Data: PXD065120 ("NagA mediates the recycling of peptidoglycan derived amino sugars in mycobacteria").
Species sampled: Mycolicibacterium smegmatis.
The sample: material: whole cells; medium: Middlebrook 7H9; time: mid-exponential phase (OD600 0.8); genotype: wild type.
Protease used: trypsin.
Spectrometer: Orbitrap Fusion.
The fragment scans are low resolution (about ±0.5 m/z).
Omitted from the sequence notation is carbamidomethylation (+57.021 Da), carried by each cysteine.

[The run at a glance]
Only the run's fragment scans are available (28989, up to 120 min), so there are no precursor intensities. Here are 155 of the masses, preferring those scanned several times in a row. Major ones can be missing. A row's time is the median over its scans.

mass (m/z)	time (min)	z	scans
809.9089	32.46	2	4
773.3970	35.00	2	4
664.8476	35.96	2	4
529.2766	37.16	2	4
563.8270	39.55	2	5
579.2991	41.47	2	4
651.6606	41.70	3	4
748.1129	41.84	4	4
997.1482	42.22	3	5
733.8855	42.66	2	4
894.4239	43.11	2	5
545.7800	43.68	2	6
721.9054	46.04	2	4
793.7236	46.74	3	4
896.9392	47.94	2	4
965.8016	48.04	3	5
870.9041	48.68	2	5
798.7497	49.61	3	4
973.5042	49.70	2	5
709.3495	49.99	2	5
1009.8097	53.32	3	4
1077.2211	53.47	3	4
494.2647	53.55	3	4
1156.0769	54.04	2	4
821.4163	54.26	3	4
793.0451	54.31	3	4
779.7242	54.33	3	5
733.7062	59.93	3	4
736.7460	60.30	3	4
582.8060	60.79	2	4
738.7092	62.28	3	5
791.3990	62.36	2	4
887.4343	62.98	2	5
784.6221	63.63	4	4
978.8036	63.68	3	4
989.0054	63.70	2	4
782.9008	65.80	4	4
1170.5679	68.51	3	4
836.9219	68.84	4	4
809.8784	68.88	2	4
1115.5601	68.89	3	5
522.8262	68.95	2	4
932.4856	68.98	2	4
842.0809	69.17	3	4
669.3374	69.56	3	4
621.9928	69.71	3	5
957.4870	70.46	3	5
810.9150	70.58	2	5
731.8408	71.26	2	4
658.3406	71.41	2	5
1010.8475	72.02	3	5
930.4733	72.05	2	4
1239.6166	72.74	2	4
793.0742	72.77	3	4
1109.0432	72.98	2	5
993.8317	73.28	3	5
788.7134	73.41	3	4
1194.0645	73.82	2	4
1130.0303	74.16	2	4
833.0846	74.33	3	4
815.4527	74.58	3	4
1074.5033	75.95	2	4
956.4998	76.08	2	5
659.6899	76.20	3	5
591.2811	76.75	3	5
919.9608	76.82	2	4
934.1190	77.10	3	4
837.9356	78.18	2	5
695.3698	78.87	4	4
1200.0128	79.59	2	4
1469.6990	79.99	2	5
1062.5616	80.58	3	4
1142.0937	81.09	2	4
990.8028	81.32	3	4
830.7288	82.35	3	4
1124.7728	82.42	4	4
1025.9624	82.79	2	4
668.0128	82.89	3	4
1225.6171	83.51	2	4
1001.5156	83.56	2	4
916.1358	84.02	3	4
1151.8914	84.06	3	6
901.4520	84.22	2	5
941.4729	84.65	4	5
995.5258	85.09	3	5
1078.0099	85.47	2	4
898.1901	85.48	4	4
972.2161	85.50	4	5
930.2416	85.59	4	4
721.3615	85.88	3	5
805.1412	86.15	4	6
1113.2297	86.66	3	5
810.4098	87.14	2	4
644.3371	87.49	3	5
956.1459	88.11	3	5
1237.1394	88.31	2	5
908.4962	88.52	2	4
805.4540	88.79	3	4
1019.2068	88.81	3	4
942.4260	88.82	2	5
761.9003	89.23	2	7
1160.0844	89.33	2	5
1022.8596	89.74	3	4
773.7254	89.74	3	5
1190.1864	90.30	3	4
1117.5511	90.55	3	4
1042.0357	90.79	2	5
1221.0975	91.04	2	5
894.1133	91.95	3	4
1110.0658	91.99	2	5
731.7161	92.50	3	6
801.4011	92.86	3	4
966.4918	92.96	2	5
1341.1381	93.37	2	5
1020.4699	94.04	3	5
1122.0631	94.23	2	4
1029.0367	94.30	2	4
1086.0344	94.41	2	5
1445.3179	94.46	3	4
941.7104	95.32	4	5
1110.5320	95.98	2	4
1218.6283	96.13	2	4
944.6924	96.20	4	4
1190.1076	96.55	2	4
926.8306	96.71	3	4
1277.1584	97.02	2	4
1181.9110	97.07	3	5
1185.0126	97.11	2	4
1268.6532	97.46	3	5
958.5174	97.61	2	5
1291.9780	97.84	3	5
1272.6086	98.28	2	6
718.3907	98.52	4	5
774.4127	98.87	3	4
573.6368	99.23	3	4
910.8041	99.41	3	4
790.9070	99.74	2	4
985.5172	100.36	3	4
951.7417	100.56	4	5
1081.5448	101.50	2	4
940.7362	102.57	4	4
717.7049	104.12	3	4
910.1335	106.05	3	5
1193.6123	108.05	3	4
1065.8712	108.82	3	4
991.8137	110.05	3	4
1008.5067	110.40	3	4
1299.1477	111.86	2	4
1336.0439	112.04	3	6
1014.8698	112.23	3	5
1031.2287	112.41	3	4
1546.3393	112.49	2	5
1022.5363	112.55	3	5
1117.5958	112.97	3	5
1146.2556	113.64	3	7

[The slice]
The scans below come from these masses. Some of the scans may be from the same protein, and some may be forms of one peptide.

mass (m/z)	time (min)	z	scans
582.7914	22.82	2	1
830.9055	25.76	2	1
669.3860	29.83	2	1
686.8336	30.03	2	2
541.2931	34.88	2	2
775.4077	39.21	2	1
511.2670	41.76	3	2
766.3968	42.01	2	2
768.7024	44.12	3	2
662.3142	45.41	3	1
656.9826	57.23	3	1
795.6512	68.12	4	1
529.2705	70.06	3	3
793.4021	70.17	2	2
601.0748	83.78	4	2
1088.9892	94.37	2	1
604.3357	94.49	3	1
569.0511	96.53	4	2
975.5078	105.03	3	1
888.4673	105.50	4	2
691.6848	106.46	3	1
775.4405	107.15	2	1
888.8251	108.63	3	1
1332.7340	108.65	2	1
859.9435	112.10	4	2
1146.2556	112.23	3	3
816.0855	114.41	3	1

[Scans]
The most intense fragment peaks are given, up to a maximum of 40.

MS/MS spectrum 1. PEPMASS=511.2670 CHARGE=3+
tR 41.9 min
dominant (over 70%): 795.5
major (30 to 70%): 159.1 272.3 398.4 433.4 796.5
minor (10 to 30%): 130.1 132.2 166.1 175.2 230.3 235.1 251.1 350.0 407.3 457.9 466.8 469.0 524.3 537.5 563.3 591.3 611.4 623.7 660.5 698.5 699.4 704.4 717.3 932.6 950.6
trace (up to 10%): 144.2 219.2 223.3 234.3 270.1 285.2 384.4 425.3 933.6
Best hit: NGDTVIHPPSLEPR (90%)
Source protein: Valine--tRNA ligase (valS, I7G5N8)
Labelled peaks: 175.2 y1 | 272.3 y2 | 698.5 y6 | 350.0 y6++ | 795.5 y7 | 398.4 y7++ | 932.6 y8 | 623.7 y11++ | 270.1 b3-NH3 | 144.2 a2 | 699.4 y6 iso1 | 796.5 y7 iso1 | 933.6 y8 iso1

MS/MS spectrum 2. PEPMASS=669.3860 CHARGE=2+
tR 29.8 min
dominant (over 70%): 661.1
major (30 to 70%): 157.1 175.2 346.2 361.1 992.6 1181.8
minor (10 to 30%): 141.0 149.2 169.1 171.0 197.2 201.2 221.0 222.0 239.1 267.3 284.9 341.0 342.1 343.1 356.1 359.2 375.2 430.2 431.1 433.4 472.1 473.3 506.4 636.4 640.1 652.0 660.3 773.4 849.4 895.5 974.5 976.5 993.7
Best hit: RPVVIVVNDNGR (90%)
Source protein: 1-deoxy-D-xylulose-5-phosphate synthase (dxs, A0QW19)
Labelled peaks: 175.2 y1 | 346.2 y3 | 773.4 y7 | 1181.8 y11 | 992.6 b9 | 157.1 y1-H2O | 974.5 b9-H2O | 660.3 p-H2O++ | 993.7 b9 iso1

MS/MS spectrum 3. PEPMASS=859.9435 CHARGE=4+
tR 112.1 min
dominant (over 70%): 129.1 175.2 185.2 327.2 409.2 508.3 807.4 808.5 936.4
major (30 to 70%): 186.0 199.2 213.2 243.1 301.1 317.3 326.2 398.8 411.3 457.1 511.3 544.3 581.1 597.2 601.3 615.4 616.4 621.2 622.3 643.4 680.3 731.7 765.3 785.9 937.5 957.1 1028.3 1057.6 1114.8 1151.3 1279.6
Best hit: LVNWSPVLETAISDLEVKYEDVEGELVSFR (90%)
Source protein: Valine--tRNA ligase (valS, I7G5N8)
Labelled peaks: 175.2 y1 | 409.2 y3 | 508.3 y4 | 807.4 y7 | 936.4 y8 | 1279.6 y11 | 785.9 y13++ | 1057.6 y18++ | 213.2 b2 | 327.2 b3 | 680.3 b6-NH3 | 185.2 a2 | 937.5 y8 iso1

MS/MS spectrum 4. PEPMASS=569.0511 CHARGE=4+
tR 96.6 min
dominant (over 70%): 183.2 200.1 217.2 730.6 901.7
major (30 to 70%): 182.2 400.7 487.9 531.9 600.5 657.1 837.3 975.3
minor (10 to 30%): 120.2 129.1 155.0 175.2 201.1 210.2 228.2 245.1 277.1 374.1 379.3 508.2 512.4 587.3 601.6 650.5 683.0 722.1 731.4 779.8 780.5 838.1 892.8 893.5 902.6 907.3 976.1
Best hit: QVPFENVFLHGLIRDEFGR (99%)
Source protein: Valine--tRNA ligase (valS, I7G5N8)
Labelled peaks: 175.2 y1 | 379.3 y3 | 508.2 y4 | 531.9 y9++ | 600.5 y10++ | 400.7 y10+++ | 657.1 y11++ | 730.6 y12++ | 837.3 y14++ | 901.7 y15++ | 975.3 y16++ | 650.5 y16+++ | 228.2 b2 | 210.2 b2-H2O | 200.1 a2 | 892.8 y7 or y15-H2O++ | 120.2 F immonium

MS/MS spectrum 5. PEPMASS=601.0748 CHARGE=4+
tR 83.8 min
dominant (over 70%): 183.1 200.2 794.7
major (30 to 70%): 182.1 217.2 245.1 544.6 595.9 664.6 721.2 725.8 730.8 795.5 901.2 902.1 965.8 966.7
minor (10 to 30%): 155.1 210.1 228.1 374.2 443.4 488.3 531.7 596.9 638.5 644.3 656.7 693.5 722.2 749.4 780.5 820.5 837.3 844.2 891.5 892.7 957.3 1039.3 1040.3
Relative to scan 4, the neutral mass is about 128.09 Da heavier. Recurring here: that scan's b2. Shifted by that mass, divided by the ion's charge: that scan's y9++ to 595.9 (y10++ here), y10++ to 664.6 (y11++ here), y10+++ to 443.4 (y11+++ here), y11++ to 721.2 (y12++ here), y12++ to 794.7 (y13++ here).
Best hit: QVPFENVFLHGLIRDEFGRK (90%)
Source protein: Valine--tRNA ligase (valS, I7G5N8)
Labelled peaks: 595.9 y10++ | 664.6 y11++ | 443.4 y11+++ | 721.2 y12++ | 794.7 y13++ | 844.2 y14++ | 901.2 y15++ | 965.8 y16++ | 644.3 y16+++ | 1039.3 y17++ | 693.5 y17+++ | 725.8 y18+++ | 228.1 b2 | 210.1 b2-H2O | 200.2 a2

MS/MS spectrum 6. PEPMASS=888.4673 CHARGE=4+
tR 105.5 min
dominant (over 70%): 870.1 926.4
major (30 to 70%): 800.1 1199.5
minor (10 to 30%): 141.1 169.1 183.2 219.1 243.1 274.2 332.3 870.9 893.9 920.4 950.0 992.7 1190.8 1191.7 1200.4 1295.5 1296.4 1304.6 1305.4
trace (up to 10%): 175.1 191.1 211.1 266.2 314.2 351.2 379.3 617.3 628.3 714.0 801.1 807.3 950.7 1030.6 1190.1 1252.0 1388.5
Best hit: FALMNGAAPAPLPAASELTDADRWILGRLEEVR (99%)
Source protein: Valine--tRNA ligase (valS, I7G5N8)
Labelled peaks: 175.1 y1 | 274.2 y2 | 714.0 y11++ | 807.3 y13++ | 1199.5 y21++ | 800.1 y21+++ | 870.1 y23+++ | 893.9 y24+++ | 1388.5 y25++ | 950.0 y26+++ | 992.7 y28+++ | 1030.6 y29+++ | 219.1 b2 | 332.3 b3 | 628.3 y5-NH3 | 1190.1 y21-H2O++ | 1295.5 y23-H2O++ | 314.2 b3-H2O | 617.3 b6-NH3 | 191.1 a2 | 1304.6 y23++ or b14-H2O

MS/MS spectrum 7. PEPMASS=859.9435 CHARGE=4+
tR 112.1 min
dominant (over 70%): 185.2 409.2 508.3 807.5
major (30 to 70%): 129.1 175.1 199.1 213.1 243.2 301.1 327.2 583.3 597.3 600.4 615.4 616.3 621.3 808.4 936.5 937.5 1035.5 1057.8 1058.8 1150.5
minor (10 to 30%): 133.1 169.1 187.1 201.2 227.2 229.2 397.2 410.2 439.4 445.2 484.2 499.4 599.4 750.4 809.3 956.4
The same precursor as scan 3 and at about the same time. Shared peaks include scan 3's b2, b3, y1, y3, y4, y7, y8 and y18++.
Best hit: LVNWSPVLETAISDLEVKYEDVEGELVSFR (90%)
Source protein: Valine--tRNA ligase (valS, I7G5N8)
Labelled peaks: 175.1 y1 | 409.2 y3 | 508.3 y4 | 621.3 y5 | 750.4 y6 | 807.5 y7 | 936.5 y8 | 1035.5 y9 | 1150.5 y10 | 956.4 y16++ | 1057.8 y18++ | 213.1 b2 | 327.2 b3 | 185.2 a2 | 600.4 b5 or y15+++ | 410.2 y3 iso1 | 808.4 y7 iso1 | 937.5 y8 iso1

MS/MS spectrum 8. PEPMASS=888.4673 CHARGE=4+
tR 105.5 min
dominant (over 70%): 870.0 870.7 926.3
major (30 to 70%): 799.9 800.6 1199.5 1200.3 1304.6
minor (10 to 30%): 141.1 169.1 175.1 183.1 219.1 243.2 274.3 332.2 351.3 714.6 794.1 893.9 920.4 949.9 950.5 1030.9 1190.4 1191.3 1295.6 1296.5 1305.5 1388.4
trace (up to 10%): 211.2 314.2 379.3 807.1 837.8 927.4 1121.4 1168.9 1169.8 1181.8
Same precursor as scan 6 and at about the same time. Recurring here: that scan's y2, y13++, y21++, y21+++, y23+++, y24+++, y25++ and y26+++.
Best hit: FALMNGAAPAPLPAASELTDADRWILGRLEEVR (90%)
Source protein: Valine--tRNA ligase (valS, I7G5N8)
Labelled peaks: 175.1 y1 | 274.3 y2 | 807.1 y13++ | 1199.5 y21++ | 799.9 y21+++ | 837.8 y22+++ | 1304.6 y23++ | 870.0 y23+++ | 893.9 y24+++ | 1388.4 y25++ | 949.9 y26+++ | 219.1 b2 | 332.2 b3 | 314.2 b3-H2O | 926.3 y25+++ or b10-H2O

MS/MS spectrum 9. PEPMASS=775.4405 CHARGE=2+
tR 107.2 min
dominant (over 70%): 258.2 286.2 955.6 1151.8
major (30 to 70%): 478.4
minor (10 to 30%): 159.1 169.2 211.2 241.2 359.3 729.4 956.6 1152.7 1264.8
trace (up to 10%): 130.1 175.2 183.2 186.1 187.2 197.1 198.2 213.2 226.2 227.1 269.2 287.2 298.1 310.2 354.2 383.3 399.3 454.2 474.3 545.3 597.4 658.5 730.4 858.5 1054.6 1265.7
Best hit: WVLPVPEALADLAR (99%)
Source protein: 1-deoxy-D-xylulose-5-phosphate synthase (dxs, A0QW19)
Labelled peaks: 175.2 y1 | 359.3 y3 | 474.3 y4 | 545.3 y5 | 658.5 y6 | 729.4 y7 | 858.5 y8 | 955.6 y9 | 478.4 y9++ | 1054.6 y10 | 1151.8 y11 | 1264.8 y12 | 286.2 b2 | 399.3 b3 | 269.2 b2-NH3 | 258.2 a2 | 730.4 y7 iso1 | 956.6 y9 iso1 | 1152.7 y11 iso1 | 1265.7 y12 iso1

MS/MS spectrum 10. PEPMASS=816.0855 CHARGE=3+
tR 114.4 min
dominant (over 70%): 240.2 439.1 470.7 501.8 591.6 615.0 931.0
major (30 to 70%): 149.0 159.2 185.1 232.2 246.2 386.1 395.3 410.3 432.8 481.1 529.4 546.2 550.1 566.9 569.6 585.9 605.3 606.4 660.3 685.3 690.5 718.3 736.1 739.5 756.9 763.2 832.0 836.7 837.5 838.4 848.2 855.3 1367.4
Best hit: LSQGTVVVEVDTSGTVDVEAERR (90%)
Source protein: Valine--tRNA ligase (valS, I7G5N8)
Labelled peaks: 718.3 y13++ | 832.0 y15++ | 931.0 y17++ | 386.1 b4 | 685.3 b7 | 615.0 b12++ | 660.3 y5 or y12++

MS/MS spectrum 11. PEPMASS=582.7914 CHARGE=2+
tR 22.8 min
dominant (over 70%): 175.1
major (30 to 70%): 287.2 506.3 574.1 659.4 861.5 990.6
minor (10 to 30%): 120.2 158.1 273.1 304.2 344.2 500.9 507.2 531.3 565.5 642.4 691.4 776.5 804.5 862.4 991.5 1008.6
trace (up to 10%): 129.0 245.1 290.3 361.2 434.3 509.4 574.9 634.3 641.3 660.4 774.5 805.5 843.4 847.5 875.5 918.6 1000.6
Best hit: FRSDQGLADR (99%)
Source protein: Valine--tRNA ligase (valS, I7G5N8)
Labelled peaks: 175.1 y1 | 290.3 y2 | 361.2 y3 | 531.3 y5 | 659.4 y6 | 774.5 y7 | 861.5 y8 | 509.4 y9++ | 304.2 b2 | 506.3 b4 | 634.3 b5 | 691.4 b6 | 804.5 b7 | 875.5 b8 | 990.6 b9 | 158.1 y1-NH3 | 273.1 y2-NH3 | 344.2 y3-NH3 | 641.3 y6-H2O | 642.4 y6-NH3 | 843.4 y8-H2O | 1000.6 y9-NH3 | 287.2 b2-NH3 | 776.5 a7 | 847.5 a8 | 574.1 p-H2O++ | 507.2 b4 iso1 | 660.4 y6 iso1 | 805.5 b7 iso1 | 862.4 y8 iso1 | 991.5 b9 iso1

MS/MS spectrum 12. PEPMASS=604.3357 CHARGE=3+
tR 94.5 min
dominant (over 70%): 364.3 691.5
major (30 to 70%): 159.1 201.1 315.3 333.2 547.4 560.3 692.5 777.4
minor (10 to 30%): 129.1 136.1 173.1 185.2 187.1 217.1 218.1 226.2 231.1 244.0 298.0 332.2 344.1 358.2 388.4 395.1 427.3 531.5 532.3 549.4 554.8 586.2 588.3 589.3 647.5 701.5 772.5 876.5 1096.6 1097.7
Best hit: LLHPVMPFVTETLWK (99%)
Source protein: Valine--tRNA ligase (valS, I7G5N8)
Labelled peaks: 333.2 y2 | 547.4 y4 | 777.4 y6 | 876.5 y7 | 364.3 b3 | 231.1 b4++ | 560.3 b5 | 691.5 b6 | 395.1 b7++ | 129.1 y1-H2O | 315.3 y2-H2O | 159.1 W immonium | 692.5 b6 iso1

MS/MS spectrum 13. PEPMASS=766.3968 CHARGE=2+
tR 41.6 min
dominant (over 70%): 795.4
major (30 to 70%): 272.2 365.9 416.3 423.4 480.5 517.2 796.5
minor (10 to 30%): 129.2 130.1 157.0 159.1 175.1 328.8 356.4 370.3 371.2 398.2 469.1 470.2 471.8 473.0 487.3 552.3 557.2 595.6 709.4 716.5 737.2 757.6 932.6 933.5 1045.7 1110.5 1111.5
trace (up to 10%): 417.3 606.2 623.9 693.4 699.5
Same neutral mass as scan 1, at another charge and at about the same time. The peaks in common include scan 1's y1, y2, y7, y7++ and y8.
Best hit: NGDTVIHPPSLEPR (99%)
Source protein: Valine--tRNA ligase (valS, I7G5N8)
Labelled peaks: 175.1 y1 | 272.2 y2 | 795.4 y7 | 398.2 y7++ | 932.6 y8 | 1045.7 y9 | 487.3 b5 | 370.3 b4-H2O | 709.4 y13++ or a7 | 757.6 p-H2O++ | 796.5 y7 iso1 | 933.5 y8 iso1

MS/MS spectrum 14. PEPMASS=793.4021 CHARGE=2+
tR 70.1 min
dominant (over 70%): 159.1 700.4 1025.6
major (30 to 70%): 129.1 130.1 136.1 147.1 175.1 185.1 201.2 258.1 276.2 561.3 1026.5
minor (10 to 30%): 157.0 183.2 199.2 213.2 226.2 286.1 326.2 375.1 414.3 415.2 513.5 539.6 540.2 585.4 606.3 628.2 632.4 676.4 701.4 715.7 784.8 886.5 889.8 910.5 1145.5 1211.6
Best hit: SRGNGIDPLDWVEK (99%)
Source protein: Valine--tRNA ligase (valS, I7G5N8)
Labelled peaks: 147.1 y1 | 276.2 y2 | 375.1 y3 | 561.3 y4 | 676.4 y5 | 886.5 y7 | 415.2 b4 | 585.4 b6 | 700.4 b7 | 910.5 b9 | 1025.6 b10 | 513.5 b10++ | 1211.6 b11 | 129.1 y1-H2O | 226.2 b2-H2O | 159.1 W immonium | 701.4 b7 iso1 | 1026.5 b10 iso1

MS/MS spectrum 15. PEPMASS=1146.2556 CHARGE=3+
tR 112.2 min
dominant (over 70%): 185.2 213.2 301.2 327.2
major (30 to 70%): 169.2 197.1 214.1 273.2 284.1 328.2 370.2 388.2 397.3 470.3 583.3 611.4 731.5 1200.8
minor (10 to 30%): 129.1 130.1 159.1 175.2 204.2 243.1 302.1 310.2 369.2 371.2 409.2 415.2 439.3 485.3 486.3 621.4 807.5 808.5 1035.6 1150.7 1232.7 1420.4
The same neutral mass as scan 3, in a different charge state and at about the same time. The peaks in common include that scan's b2, b3, y1, y3 and y7.
Best hit: LVNWSPVLETAISDLEVKYEDVEGELVSFR (90%)
Source protein: Valine--tRNA ligase (valS, I7G5N8)
Labelled peaks: 175.2 y1 | 409.2 y3 | 621.4 y5 | 807.5 y7 | 1035.6 y9 | 1150.7 y10 | 213.2 b2 | 327.2 b3 | 310.2 b3-NH3 | 583.3 b5-NH3 | 185.2 a2 | 485.3 a4 | 159.1 W immonium

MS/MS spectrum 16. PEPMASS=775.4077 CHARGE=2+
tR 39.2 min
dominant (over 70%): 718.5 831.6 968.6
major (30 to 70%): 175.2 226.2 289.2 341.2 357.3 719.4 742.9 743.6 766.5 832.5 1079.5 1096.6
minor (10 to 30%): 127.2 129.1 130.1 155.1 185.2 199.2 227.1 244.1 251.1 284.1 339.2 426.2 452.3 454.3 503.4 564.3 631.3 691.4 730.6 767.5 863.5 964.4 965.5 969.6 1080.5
Best hit: GPADLQHLSQSQLR (99%)
Source protein: 1-deoxy-D-xylulose-5-phosphate synthase (dxs, A0QW19)
Labelled peaks: 175.2 y1 | 503.4 y4 | 631.3 y5 | 718.5 y6 | 831.6 y7 | 968.6 y8 | 1096.6 y9 | 155.1 b2 | 226.2 b3 | 341.2 b4 | 454.3 b5 | 564.3 b6-H2O | 127.2 a2 | 426.2 a5 | 691.4 a7 | 766.5 p-H2O++ | 969.6 y8 iso1

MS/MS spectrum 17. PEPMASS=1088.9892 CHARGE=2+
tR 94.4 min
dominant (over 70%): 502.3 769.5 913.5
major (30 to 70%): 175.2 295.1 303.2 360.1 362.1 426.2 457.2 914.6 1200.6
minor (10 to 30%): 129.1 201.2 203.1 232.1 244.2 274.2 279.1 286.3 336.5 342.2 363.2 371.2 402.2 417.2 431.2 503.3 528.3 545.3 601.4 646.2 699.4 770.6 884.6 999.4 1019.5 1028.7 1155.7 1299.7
Best hit: M(ox)M(ox)MFGTFVGDDPAVTLEGAR (50%); alternatively M(ox)MM(ox)FGTFVGDDPAVTLEGAR (25%); alternatively MM(ox)M(ox)FGTFVGDDPAVTLEGAR (20%)
Source protein: Valine--tRNA ligase (valS, I7G5N8)
Labelled peaks (top candidate): 175.2 y1 | 303.2 y3 | 646.2 y6 | 913.5 y9 | 1028.7 y10 | 1200.6 y12 | 1299.7 y13 | 295.1 b2 | 426.2 b3 | 528.3 y5-NH3 | 545.3 y5 or a4 | 914.6 y9 iso1

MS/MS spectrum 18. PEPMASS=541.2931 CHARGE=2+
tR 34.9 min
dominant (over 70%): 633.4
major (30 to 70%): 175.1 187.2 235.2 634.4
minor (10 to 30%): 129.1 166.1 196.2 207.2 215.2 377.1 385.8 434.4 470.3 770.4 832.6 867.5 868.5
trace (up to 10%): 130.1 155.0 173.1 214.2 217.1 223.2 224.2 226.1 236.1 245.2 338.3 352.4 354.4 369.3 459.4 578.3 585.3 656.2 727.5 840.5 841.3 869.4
Best hit: TLPHPFVDR (98%)
Source protein: Valine--tRNA ligase (valS, I7G5N8)
Labelled peaks: 175.1 y1 | 633.4 y5 | 770.4 y6 | 385.8 y6++ | 867.5 y7 | 434.4 y7++ | 215.2 b2 | 187.2 a2 | 634.4 y5 iso1

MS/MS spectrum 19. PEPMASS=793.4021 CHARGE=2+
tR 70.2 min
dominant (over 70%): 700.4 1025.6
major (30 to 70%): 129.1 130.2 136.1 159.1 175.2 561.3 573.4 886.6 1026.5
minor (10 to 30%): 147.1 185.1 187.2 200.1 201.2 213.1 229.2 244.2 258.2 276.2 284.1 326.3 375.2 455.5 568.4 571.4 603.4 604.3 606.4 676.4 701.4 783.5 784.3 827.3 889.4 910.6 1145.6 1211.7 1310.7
Same precursor as scan 14 and at about the same time. Shared peaks include scan 14's b10, b11, y1, y2, y3, y4, y5 and y7.
Best hit: SRGNGIDPLDWVEK (99%)
Source protein: Valine--tRNA ligase (valS, I7G5N8)
Labelled peaks: 147.1 y1 | 276.2 y2 | 375.2 y3 | 561.3 y4 | 676.4 y5 | 886.6 y7 | 244.2 b2 | 700.4 b7 | 910.6 b9 | 1025.6 b10 | 1211.7 b11 | 606.4 b11++ | 1310.7 b12 | 129.1 y1-H2O | 258.2 y2-H2O | 284.1 b3-NH3 | 568.4 b6-NH3 | 784.3 p-H2O++ | 159.1 W immonium | 701.4 b7 iso1 | 1026.5 b10 iso1

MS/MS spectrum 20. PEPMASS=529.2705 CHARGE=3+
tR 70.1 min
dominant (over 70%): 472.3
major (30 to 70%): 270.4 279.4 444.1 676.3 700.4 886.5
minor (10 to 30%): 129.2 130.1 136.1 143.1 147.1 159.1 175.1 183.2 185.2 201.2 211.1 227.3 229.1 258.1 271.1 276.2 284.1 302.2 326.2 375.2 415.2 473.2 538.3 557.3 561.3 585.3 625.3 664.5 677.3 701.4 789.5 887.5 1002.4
Same neutral mass as scan 14, in a different charge state and at about the same time. The peaks in common include that scan's b6, b7, y1, y2, y3, y4, y5 and y7.
Best hit: SRGNGIDPLDWVEK (99%)
Source protein: Valine--tRNA ligase (valS, I7G5N8)
Labelled peaks: 147.1 y1 | 276.2 y2 | 375.2 y3 | 561.3 y4 | 676.3 y5 | 789.5 y6 | 886.5 y7 | 444.1 y7++ | 415.2 b4 | 472.3 b5 | 585.3 b6 | 700.4 b7 | 129.2 y1-H2O | 284.1 b3-NH3 | 557.3 a6 | 159.1 W immonium | 473.2 b5 iso1 | 677.3 y5 iso1 | 701.4 b7 iso1 | 887.5 y7 iso1

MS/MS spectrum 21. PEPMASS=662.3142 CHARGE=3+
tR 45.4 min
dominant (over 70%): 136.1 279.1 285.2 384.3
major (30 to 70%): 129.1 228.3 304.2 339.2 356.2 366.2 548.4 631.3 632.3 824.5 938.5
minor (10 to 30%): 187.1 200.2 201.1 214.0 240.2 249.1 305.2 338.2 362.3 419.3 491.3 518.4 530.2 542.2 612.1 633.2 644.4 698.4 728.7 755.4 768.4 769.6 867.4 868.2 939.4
Best hit: VETM(ox)LGDTAIAVHPDDER (90%)
Source protein: Valine--tRNA ligase (valS, I7G5N8)
Labelled peaks: 304.2 y2 | 419.3 y3 | 631.3 y5 | 768.4 y6 | 867.4 y7 | 938.5 y8 | 698.4 y13++ | 201.1 a2 | 632.3 y5 iso1 | 939.4 y8 iso1

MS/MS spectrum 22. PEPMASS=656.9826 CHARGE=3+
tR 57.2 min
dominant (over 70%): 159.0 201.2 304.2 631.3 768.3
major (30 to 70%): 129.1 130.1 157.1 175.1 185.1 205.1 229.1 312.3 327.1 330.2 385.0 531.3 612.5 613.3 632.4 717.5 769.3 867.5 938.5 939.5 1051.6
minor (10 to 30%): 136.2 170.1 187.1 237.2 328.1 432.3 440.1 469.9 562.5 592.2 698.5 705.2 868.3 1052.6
Against scan 21, the neutral mass is about 15.99 Da lighter. Recurring here: that scan's y2, y6, y7, y8 and y13++.
Best hit: VETMLGDTAIAVHPDDER (99%)
Source protein: Valine--tRNA ligase (valS, I7G5N8)
Labelled peaks: 175.1 y1 | 304.2 y2 | 768.3 y6 | 867.5 y7 | 938.5 y8 | 469.9 y8++ | 1051.6 y9 | 612.5 y11++ | 698.5 y13++ | 229.1 b2 | 330.2 b3 | 592.2 b12-H2O++ | 201.2 a2 | 631.3 y5 or b6 | 769.3 y6 iso1 | 939.5 y8 iso1 | 1052.6 y9 iso1

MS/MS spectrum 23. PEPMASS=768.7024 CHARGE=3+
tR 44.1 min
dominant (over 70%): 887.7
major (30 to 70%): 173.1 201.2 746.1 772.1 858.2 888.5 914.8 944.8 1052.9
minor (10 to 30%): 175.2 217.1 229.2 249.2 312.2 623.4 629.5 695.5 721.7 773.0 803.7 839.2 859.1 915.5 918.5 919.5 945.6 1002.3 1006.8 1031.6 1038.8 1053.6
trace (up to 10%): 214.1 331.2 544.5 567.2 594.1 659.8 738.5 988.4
Compared with scan 21, the neutral mass is about 319.16 Da heavier. Moved by the same mass, divided by the ion's charge: scan 21's y2 to 623.4 (y4 here), y3 to 738.5 (y5 here), y13++ to 858.2 (y15++ here).
Best hit: VETM(ox)LGDTAIAVHPDDERYR (99%)
Source protein: Valine--tRNA ligase (valS, I7G5N8)
Labelled peaks: 175.2 y1 | 623.4 y4 | 738.5 y5 | 544.5 y8++ | 594.1 y9++ | 629.5 y10++ | 721.7 y12++ | 772.1 y13++ | 858.2 y15++ | 914.8 y16++ | 988.4 y17++ | 1038.8 y18++ | 229.2 b2 | 201.2 a2 | 312.2 b3-H2O or y4++

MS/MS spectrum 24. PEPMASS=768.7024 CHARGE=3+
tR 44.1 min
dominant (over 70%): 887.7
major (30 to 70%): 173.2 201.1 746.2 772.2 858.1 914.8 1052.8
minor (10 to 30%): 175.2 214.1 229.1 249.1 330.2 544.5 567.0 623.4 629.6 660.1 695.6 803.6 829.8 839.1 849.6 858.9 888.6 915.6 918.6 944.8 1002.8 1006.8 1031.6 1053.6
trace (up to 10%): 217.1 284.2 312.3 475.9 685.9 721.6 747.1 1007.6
The same precursor as scan 23 and at about the same time. The peaks in common include that scan's y1, y4, y8++, y10++, y12++, y13++, y15++ and y16++.
Best hit: VETM(ox)LGDTAIAVHPDDERYR (99%)
Source protein: Valine--tRNA ligase (valS, I7G5N8)
Labelled peaks: 175.2 y1 | 623.4 y4 | 544.5 y8++ | 629.6 y10++ | 685.9 y11++ | 721.6 y12++ | 772.2 y13++ | 829.8 y14++ | 858.1 y15++ | 914.8 y16++ | 229.1 b2 | 330.2 b3 | 201.1 a2 | 312.3 b3-H2O or y4++

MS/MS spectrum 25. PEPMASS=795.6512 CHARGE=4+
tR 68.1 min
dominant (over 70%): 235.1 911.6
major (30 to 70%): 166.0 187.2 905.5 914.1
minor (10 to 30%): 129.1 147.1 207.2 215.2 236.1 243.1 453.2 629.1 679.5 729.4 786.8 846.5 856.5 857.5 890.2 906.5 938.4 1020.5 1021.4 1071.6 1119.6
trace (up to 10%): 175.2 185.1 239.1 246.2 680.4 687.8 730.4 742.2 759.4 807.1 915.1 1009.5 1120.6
Best hit: TLPHPFVDRDM(ox)VIVADTHVDPEFGTGAVK (90%)
Source protein: Valine--tRNA ligase (valS, I7G5N8)
Labelled peaks: 147.1 y1 | 246.2 y2 | 679.5 y7 | 905.5 y9 | 453.2 y9++ | 1020.5 y10 | 1119.6 y11 | 629.1 y12++ | 911.6 y25+++ | 215.2 b2 | 687.8 b18+++ | 759.4 b20+++ | 129.1 y1-H2O | 1071.6 b19-H2O++ | 187.2 a2 | 680.4 y7 iso1 | 906.5 y9 iso1 | 1021.4 y10 iso1 | 1120.6 y11 iso1

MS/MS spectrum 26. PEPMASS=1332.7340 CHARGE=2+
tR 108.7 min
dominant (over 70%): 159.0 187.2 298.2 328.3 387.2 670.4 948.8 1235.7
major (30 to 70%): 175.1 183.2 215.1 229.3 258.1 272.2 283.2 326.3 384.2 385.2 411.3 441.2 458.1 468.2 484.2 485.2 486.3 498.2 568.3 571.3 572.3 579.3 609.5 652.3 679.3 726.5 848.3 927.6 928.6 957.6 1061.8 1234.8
Best hit: DGVDVLAVPATGLTHDVLLVAVGSFAK (60%)
Source protein: 1-deoxy-D-xylulose-5-phosphate synthase (dxs, A0QW19), if the peptide is right
Labelled peaks: 679.3 y7 | 948.8 y19++ | 272.2 b3 | 387.2 b4 | 486.3 b5 | 670.4 b7 | 468.2 b5-H2O | 652.3 b7-H2O

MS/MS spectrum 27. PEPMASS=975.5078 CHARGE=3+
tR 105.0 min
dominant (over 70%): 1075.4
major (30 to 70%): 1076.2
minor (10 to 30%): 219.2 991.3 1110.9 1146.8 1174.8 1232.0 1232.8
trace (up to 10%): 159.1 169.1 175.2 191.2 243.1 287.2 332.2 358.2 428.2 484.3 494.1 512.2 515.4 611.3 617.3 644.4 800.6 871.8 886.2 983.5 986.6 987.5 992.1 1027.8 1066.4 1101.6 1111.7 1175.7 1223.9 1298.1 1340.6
Compared with scan 6, the neutral mass is about 626.34 Da lighter. Shared peaks include scan 6's b2, b3 and y1. Moved by the same mass, divided by the ion's charge: scan 6's y21++ to 886.2 (y16++ here), y25++ to 1075.4 (y20++ here).
Best hit: FALMNGAAPAPLPAASELTDADRWILGR (90%)
Source protein: Valine--tRNA ligase (valS, I7G5N8)
Labelled peaks: 175.2 y1 | 644.4 y5 | 800.6 y6 | 986.6 y8 | 1101.6 y9 | 886.2 y16++ | 991.3 y18++ | 1075.4 y20++ | 1110.9 y21++ | 1174.8 y23++ | 1232.0 y24++ | 219.2 b2 | 332.2 b3 | 617.3 b6-NH3 | 191.2 a2 | 159.1 W immonium | 987.5 y8 iso1

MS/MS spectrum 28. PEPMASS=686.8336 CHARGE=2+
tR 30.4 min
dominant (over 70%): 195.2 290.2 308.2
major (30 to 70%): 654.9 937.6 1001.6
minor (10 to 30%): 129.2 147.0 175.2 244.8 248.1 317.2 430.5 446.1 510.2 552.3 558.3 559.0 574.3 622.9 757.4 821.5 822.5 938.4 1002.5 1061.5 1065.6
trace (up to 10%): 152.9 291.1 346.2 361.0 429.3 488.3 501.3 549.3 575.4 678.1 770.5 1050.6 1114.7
Best hit: HGLPM(ox)PTIM(ox)DTK (99%)
Source protein: Valine--tRNA ligase (valS, I7G5N8)
Labelled peaks: 147.0 y1 | 248.1 y2 | 510.2 y4 | 821.5 y7 | 1065.6 y9 | 195.2 b2 | 308.2 b3 | 552.3 b5 | 129.2 y1-H2O | 346.2 y3-NH3 | 290.2 b3-H2O | 678.1 p-H2O++ | 822.5 y7 iso1

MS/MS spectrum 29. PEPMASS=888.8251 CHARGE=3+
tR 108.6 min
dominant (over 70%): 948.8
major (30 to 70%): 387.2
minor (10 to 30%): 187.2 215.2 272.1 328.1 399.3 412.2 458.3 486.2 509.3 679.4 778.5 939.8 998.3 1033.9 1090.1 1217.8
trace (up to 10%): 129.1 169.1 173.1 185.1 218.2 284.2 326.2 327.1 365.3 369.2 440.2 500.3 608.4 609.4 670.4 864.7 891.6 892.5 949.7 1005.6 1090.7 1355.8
Best hit: DGVDVLAVPATGLTHDVLLVAVGSFAK (99%)
Source protein: 1-deoxy-D-xylulose-5-phosphate synthase (dxs, A0QW19)
Labelled peaks: 218.2 y2 | 365.3 y3 | 509.3 y5 | 608.4 y6 | 679.4 y7 | 778.5 y8 | 891.6 y9 | 1355.8 y13 | 864.7 y17++ | 948.8 y19++ | 998.3 y20++ | 1033.9 y21++ | 1090.1 y22++ | 173.1 b2 | 272.1 b3 | 387.2 b4 | 486.2 b5 | 670.4 b7 | 129.1 y1-H2O | 369.2 b4-H2O | 458.3 a5

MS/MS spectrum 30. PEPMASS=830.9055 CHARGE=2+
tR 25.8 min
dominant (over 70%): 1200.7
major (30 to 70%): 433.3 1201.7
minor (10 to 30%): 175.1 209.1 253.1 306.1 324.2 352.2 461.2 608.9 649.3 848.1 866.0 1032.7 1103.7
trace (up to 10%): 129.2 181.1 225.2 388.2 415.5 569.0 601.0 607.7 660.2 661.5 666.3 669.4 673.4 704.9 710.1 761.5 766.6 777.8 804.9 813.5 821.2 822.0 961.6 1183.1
Best hit: HDAHPAATLTEEAAAR (99%)
Source protein: 2-keto-3-deoxy-galactonokinase (2-dehydro-3-deoxygalactonokinase) (MSMEI_6015, I7GA80)
Labelled peaks: 175.1 y1 | 388.2 y4 | 961.6 y9 | 1032.7 y10 | 1103.7 y11 | 1200.7 y12 | 601.0 y12++ | 669.4 y13++ | 704.9 y14++ | 253.1 b2 | 324.2 b3 | 461.2 b4 | 306.1 b3-H2O | 225.2 a2 | 433.3 a4 | 1201.7 y12 iso1

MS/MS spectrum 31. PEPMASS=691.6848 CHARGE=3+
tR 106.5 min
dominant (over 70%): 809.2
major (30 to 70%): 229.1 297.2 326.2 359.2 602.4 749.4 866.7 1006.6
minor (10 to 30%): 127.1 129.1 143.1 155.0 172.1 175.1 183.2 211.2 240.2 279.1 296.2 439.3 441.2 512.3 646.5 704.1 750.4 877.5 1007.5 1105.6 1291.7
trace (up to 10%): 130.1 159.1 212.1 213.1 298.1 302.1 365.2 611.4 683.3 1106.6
Best hit: GNGIDPLDWVEKFGADALR (99%)
Source protein: Valine--tRNA ligase (valS, I7G5N8)
Labelled peaks: 175.1 y1 | 359.2 y3 | 602.4 y6 | 749.4 y7 | 877.5 y8 | 1006.6 y9 | 1105.6 y10 | 1291.7 y11 | 646.5 y11++ | 704.1 y12++ | 809.2 y14++ | 866.7 y15++ | 172.1 b2 | 229.1 b3 | 155.0 b2-NH3 | 211.2 b3-H2O | 439.3 y8++ or b5-H2O | 159.1 W immonium | 750.4 y7 iso1 | 1007.5 y9 iso1 | 1106.6 y10 iso1

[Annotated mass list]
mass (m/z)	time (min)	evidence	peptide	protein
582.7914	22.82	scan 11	FRSDQGLADR	valS
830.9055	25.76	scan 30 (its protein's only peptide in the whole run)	HDAHPAATLTEEAAAR	2-keto-3-deoxy-galactonokinase (2-dehydro-3-deoxygalactonokinase) (I7GA80) (rests on one peptide)
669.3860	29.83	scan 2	RPVVIVVNDNGR	dxs
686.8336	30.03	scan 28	HGLPM(ox)PTIM(ox)DTK	valS
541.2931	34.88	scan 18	TLPHPFVDR	valS
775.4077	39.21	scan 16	GPADLQHLSQSQLR	dxs
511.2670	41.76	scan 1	NGDTVIHPPSLEPR	valS
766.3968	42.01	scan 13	NGDTVIHPPSLEPR	valS
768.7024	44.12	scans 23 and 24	VETM(ox)LGDTAIAVHPDDERYR	valS
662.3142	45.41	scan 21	VETM(ox)LGDTAIAVHPDDER	valS
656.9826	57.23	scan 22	VETMLGDTAIAVHPDDER	valS
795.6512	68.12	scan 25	TLPHPFVDRDM(ox)VIVADTHVDPEFGTGAVK	valS
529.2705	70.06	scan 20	SRGNGIDPLDWVEK	valS
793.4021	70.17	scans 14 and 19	SRGNGIDPLDWVEK	valS
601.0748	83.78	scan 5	QVPFENVFLHGLIRDEFGRK	valS
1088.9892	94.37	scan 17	M(ox)M(ox)MFGTFVGDDPAVTLEGAR (site uncertain)	valS
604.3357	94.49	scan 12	LLHPVMPFVTETLWK	valS
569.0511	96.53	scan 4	QVPFENVFLHGLIRDEFGR	valS
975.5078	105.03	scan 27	FALMNGAAPAPLPAASELTDADRWILGR	valS
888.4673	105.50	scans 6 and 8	FALMNGAAPAPLPAASELTDADRWILGRLEEVR	valS
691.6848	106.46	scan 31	GNGIDPLDWVEKFGADALR	valS
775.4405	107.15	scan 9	WVLPVPEALADLAR	dxs
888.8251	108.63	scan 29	DGVDVLAVPATGLTHDVLLVAVGSFAK	dxs
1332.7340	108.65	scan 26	DGVDVLAVPATGLTHDVLLVAVGSFAK (uncertain)	dxs, if the peptide is right
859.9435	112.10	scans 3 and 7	LVNWSPVLETAISDLEVKYEDVEGELVSFR	valS
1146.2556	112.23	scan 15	LVNWSPVLETAISDLEVKYEDVEGELVSFR	valS
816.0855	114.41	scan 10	LSQGTVVVEVDTSGTVDVEAERR	valS

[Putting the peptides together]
- Scans 1, 3, 4, 5, 6, 7, 8, 10, 11, 12, 13, 14, 15, 17, 18, 19, 20, 21, 22, 23, 24, 25, 27, 28 and 31: 17 peptides of Valine--tRNA ligase (valS, I7G5N8). These scans cover residues 182-211, 229-248, 254-282, 298-309, 387-400, 499-518, 521-540, 544-564, 600-632, 695-709, 751-760 and 805-827 of its 872 residues.
- Scans 2, 9, 16 and 29: 4 peptides of 1-deoxy-D-xylulose-5-phosphate synthase (dxs, A0QW19). These scans cover residues 7-20, 164-175, 487-513 and 536-549 of its 638 residues. Scan 26 may belong here too.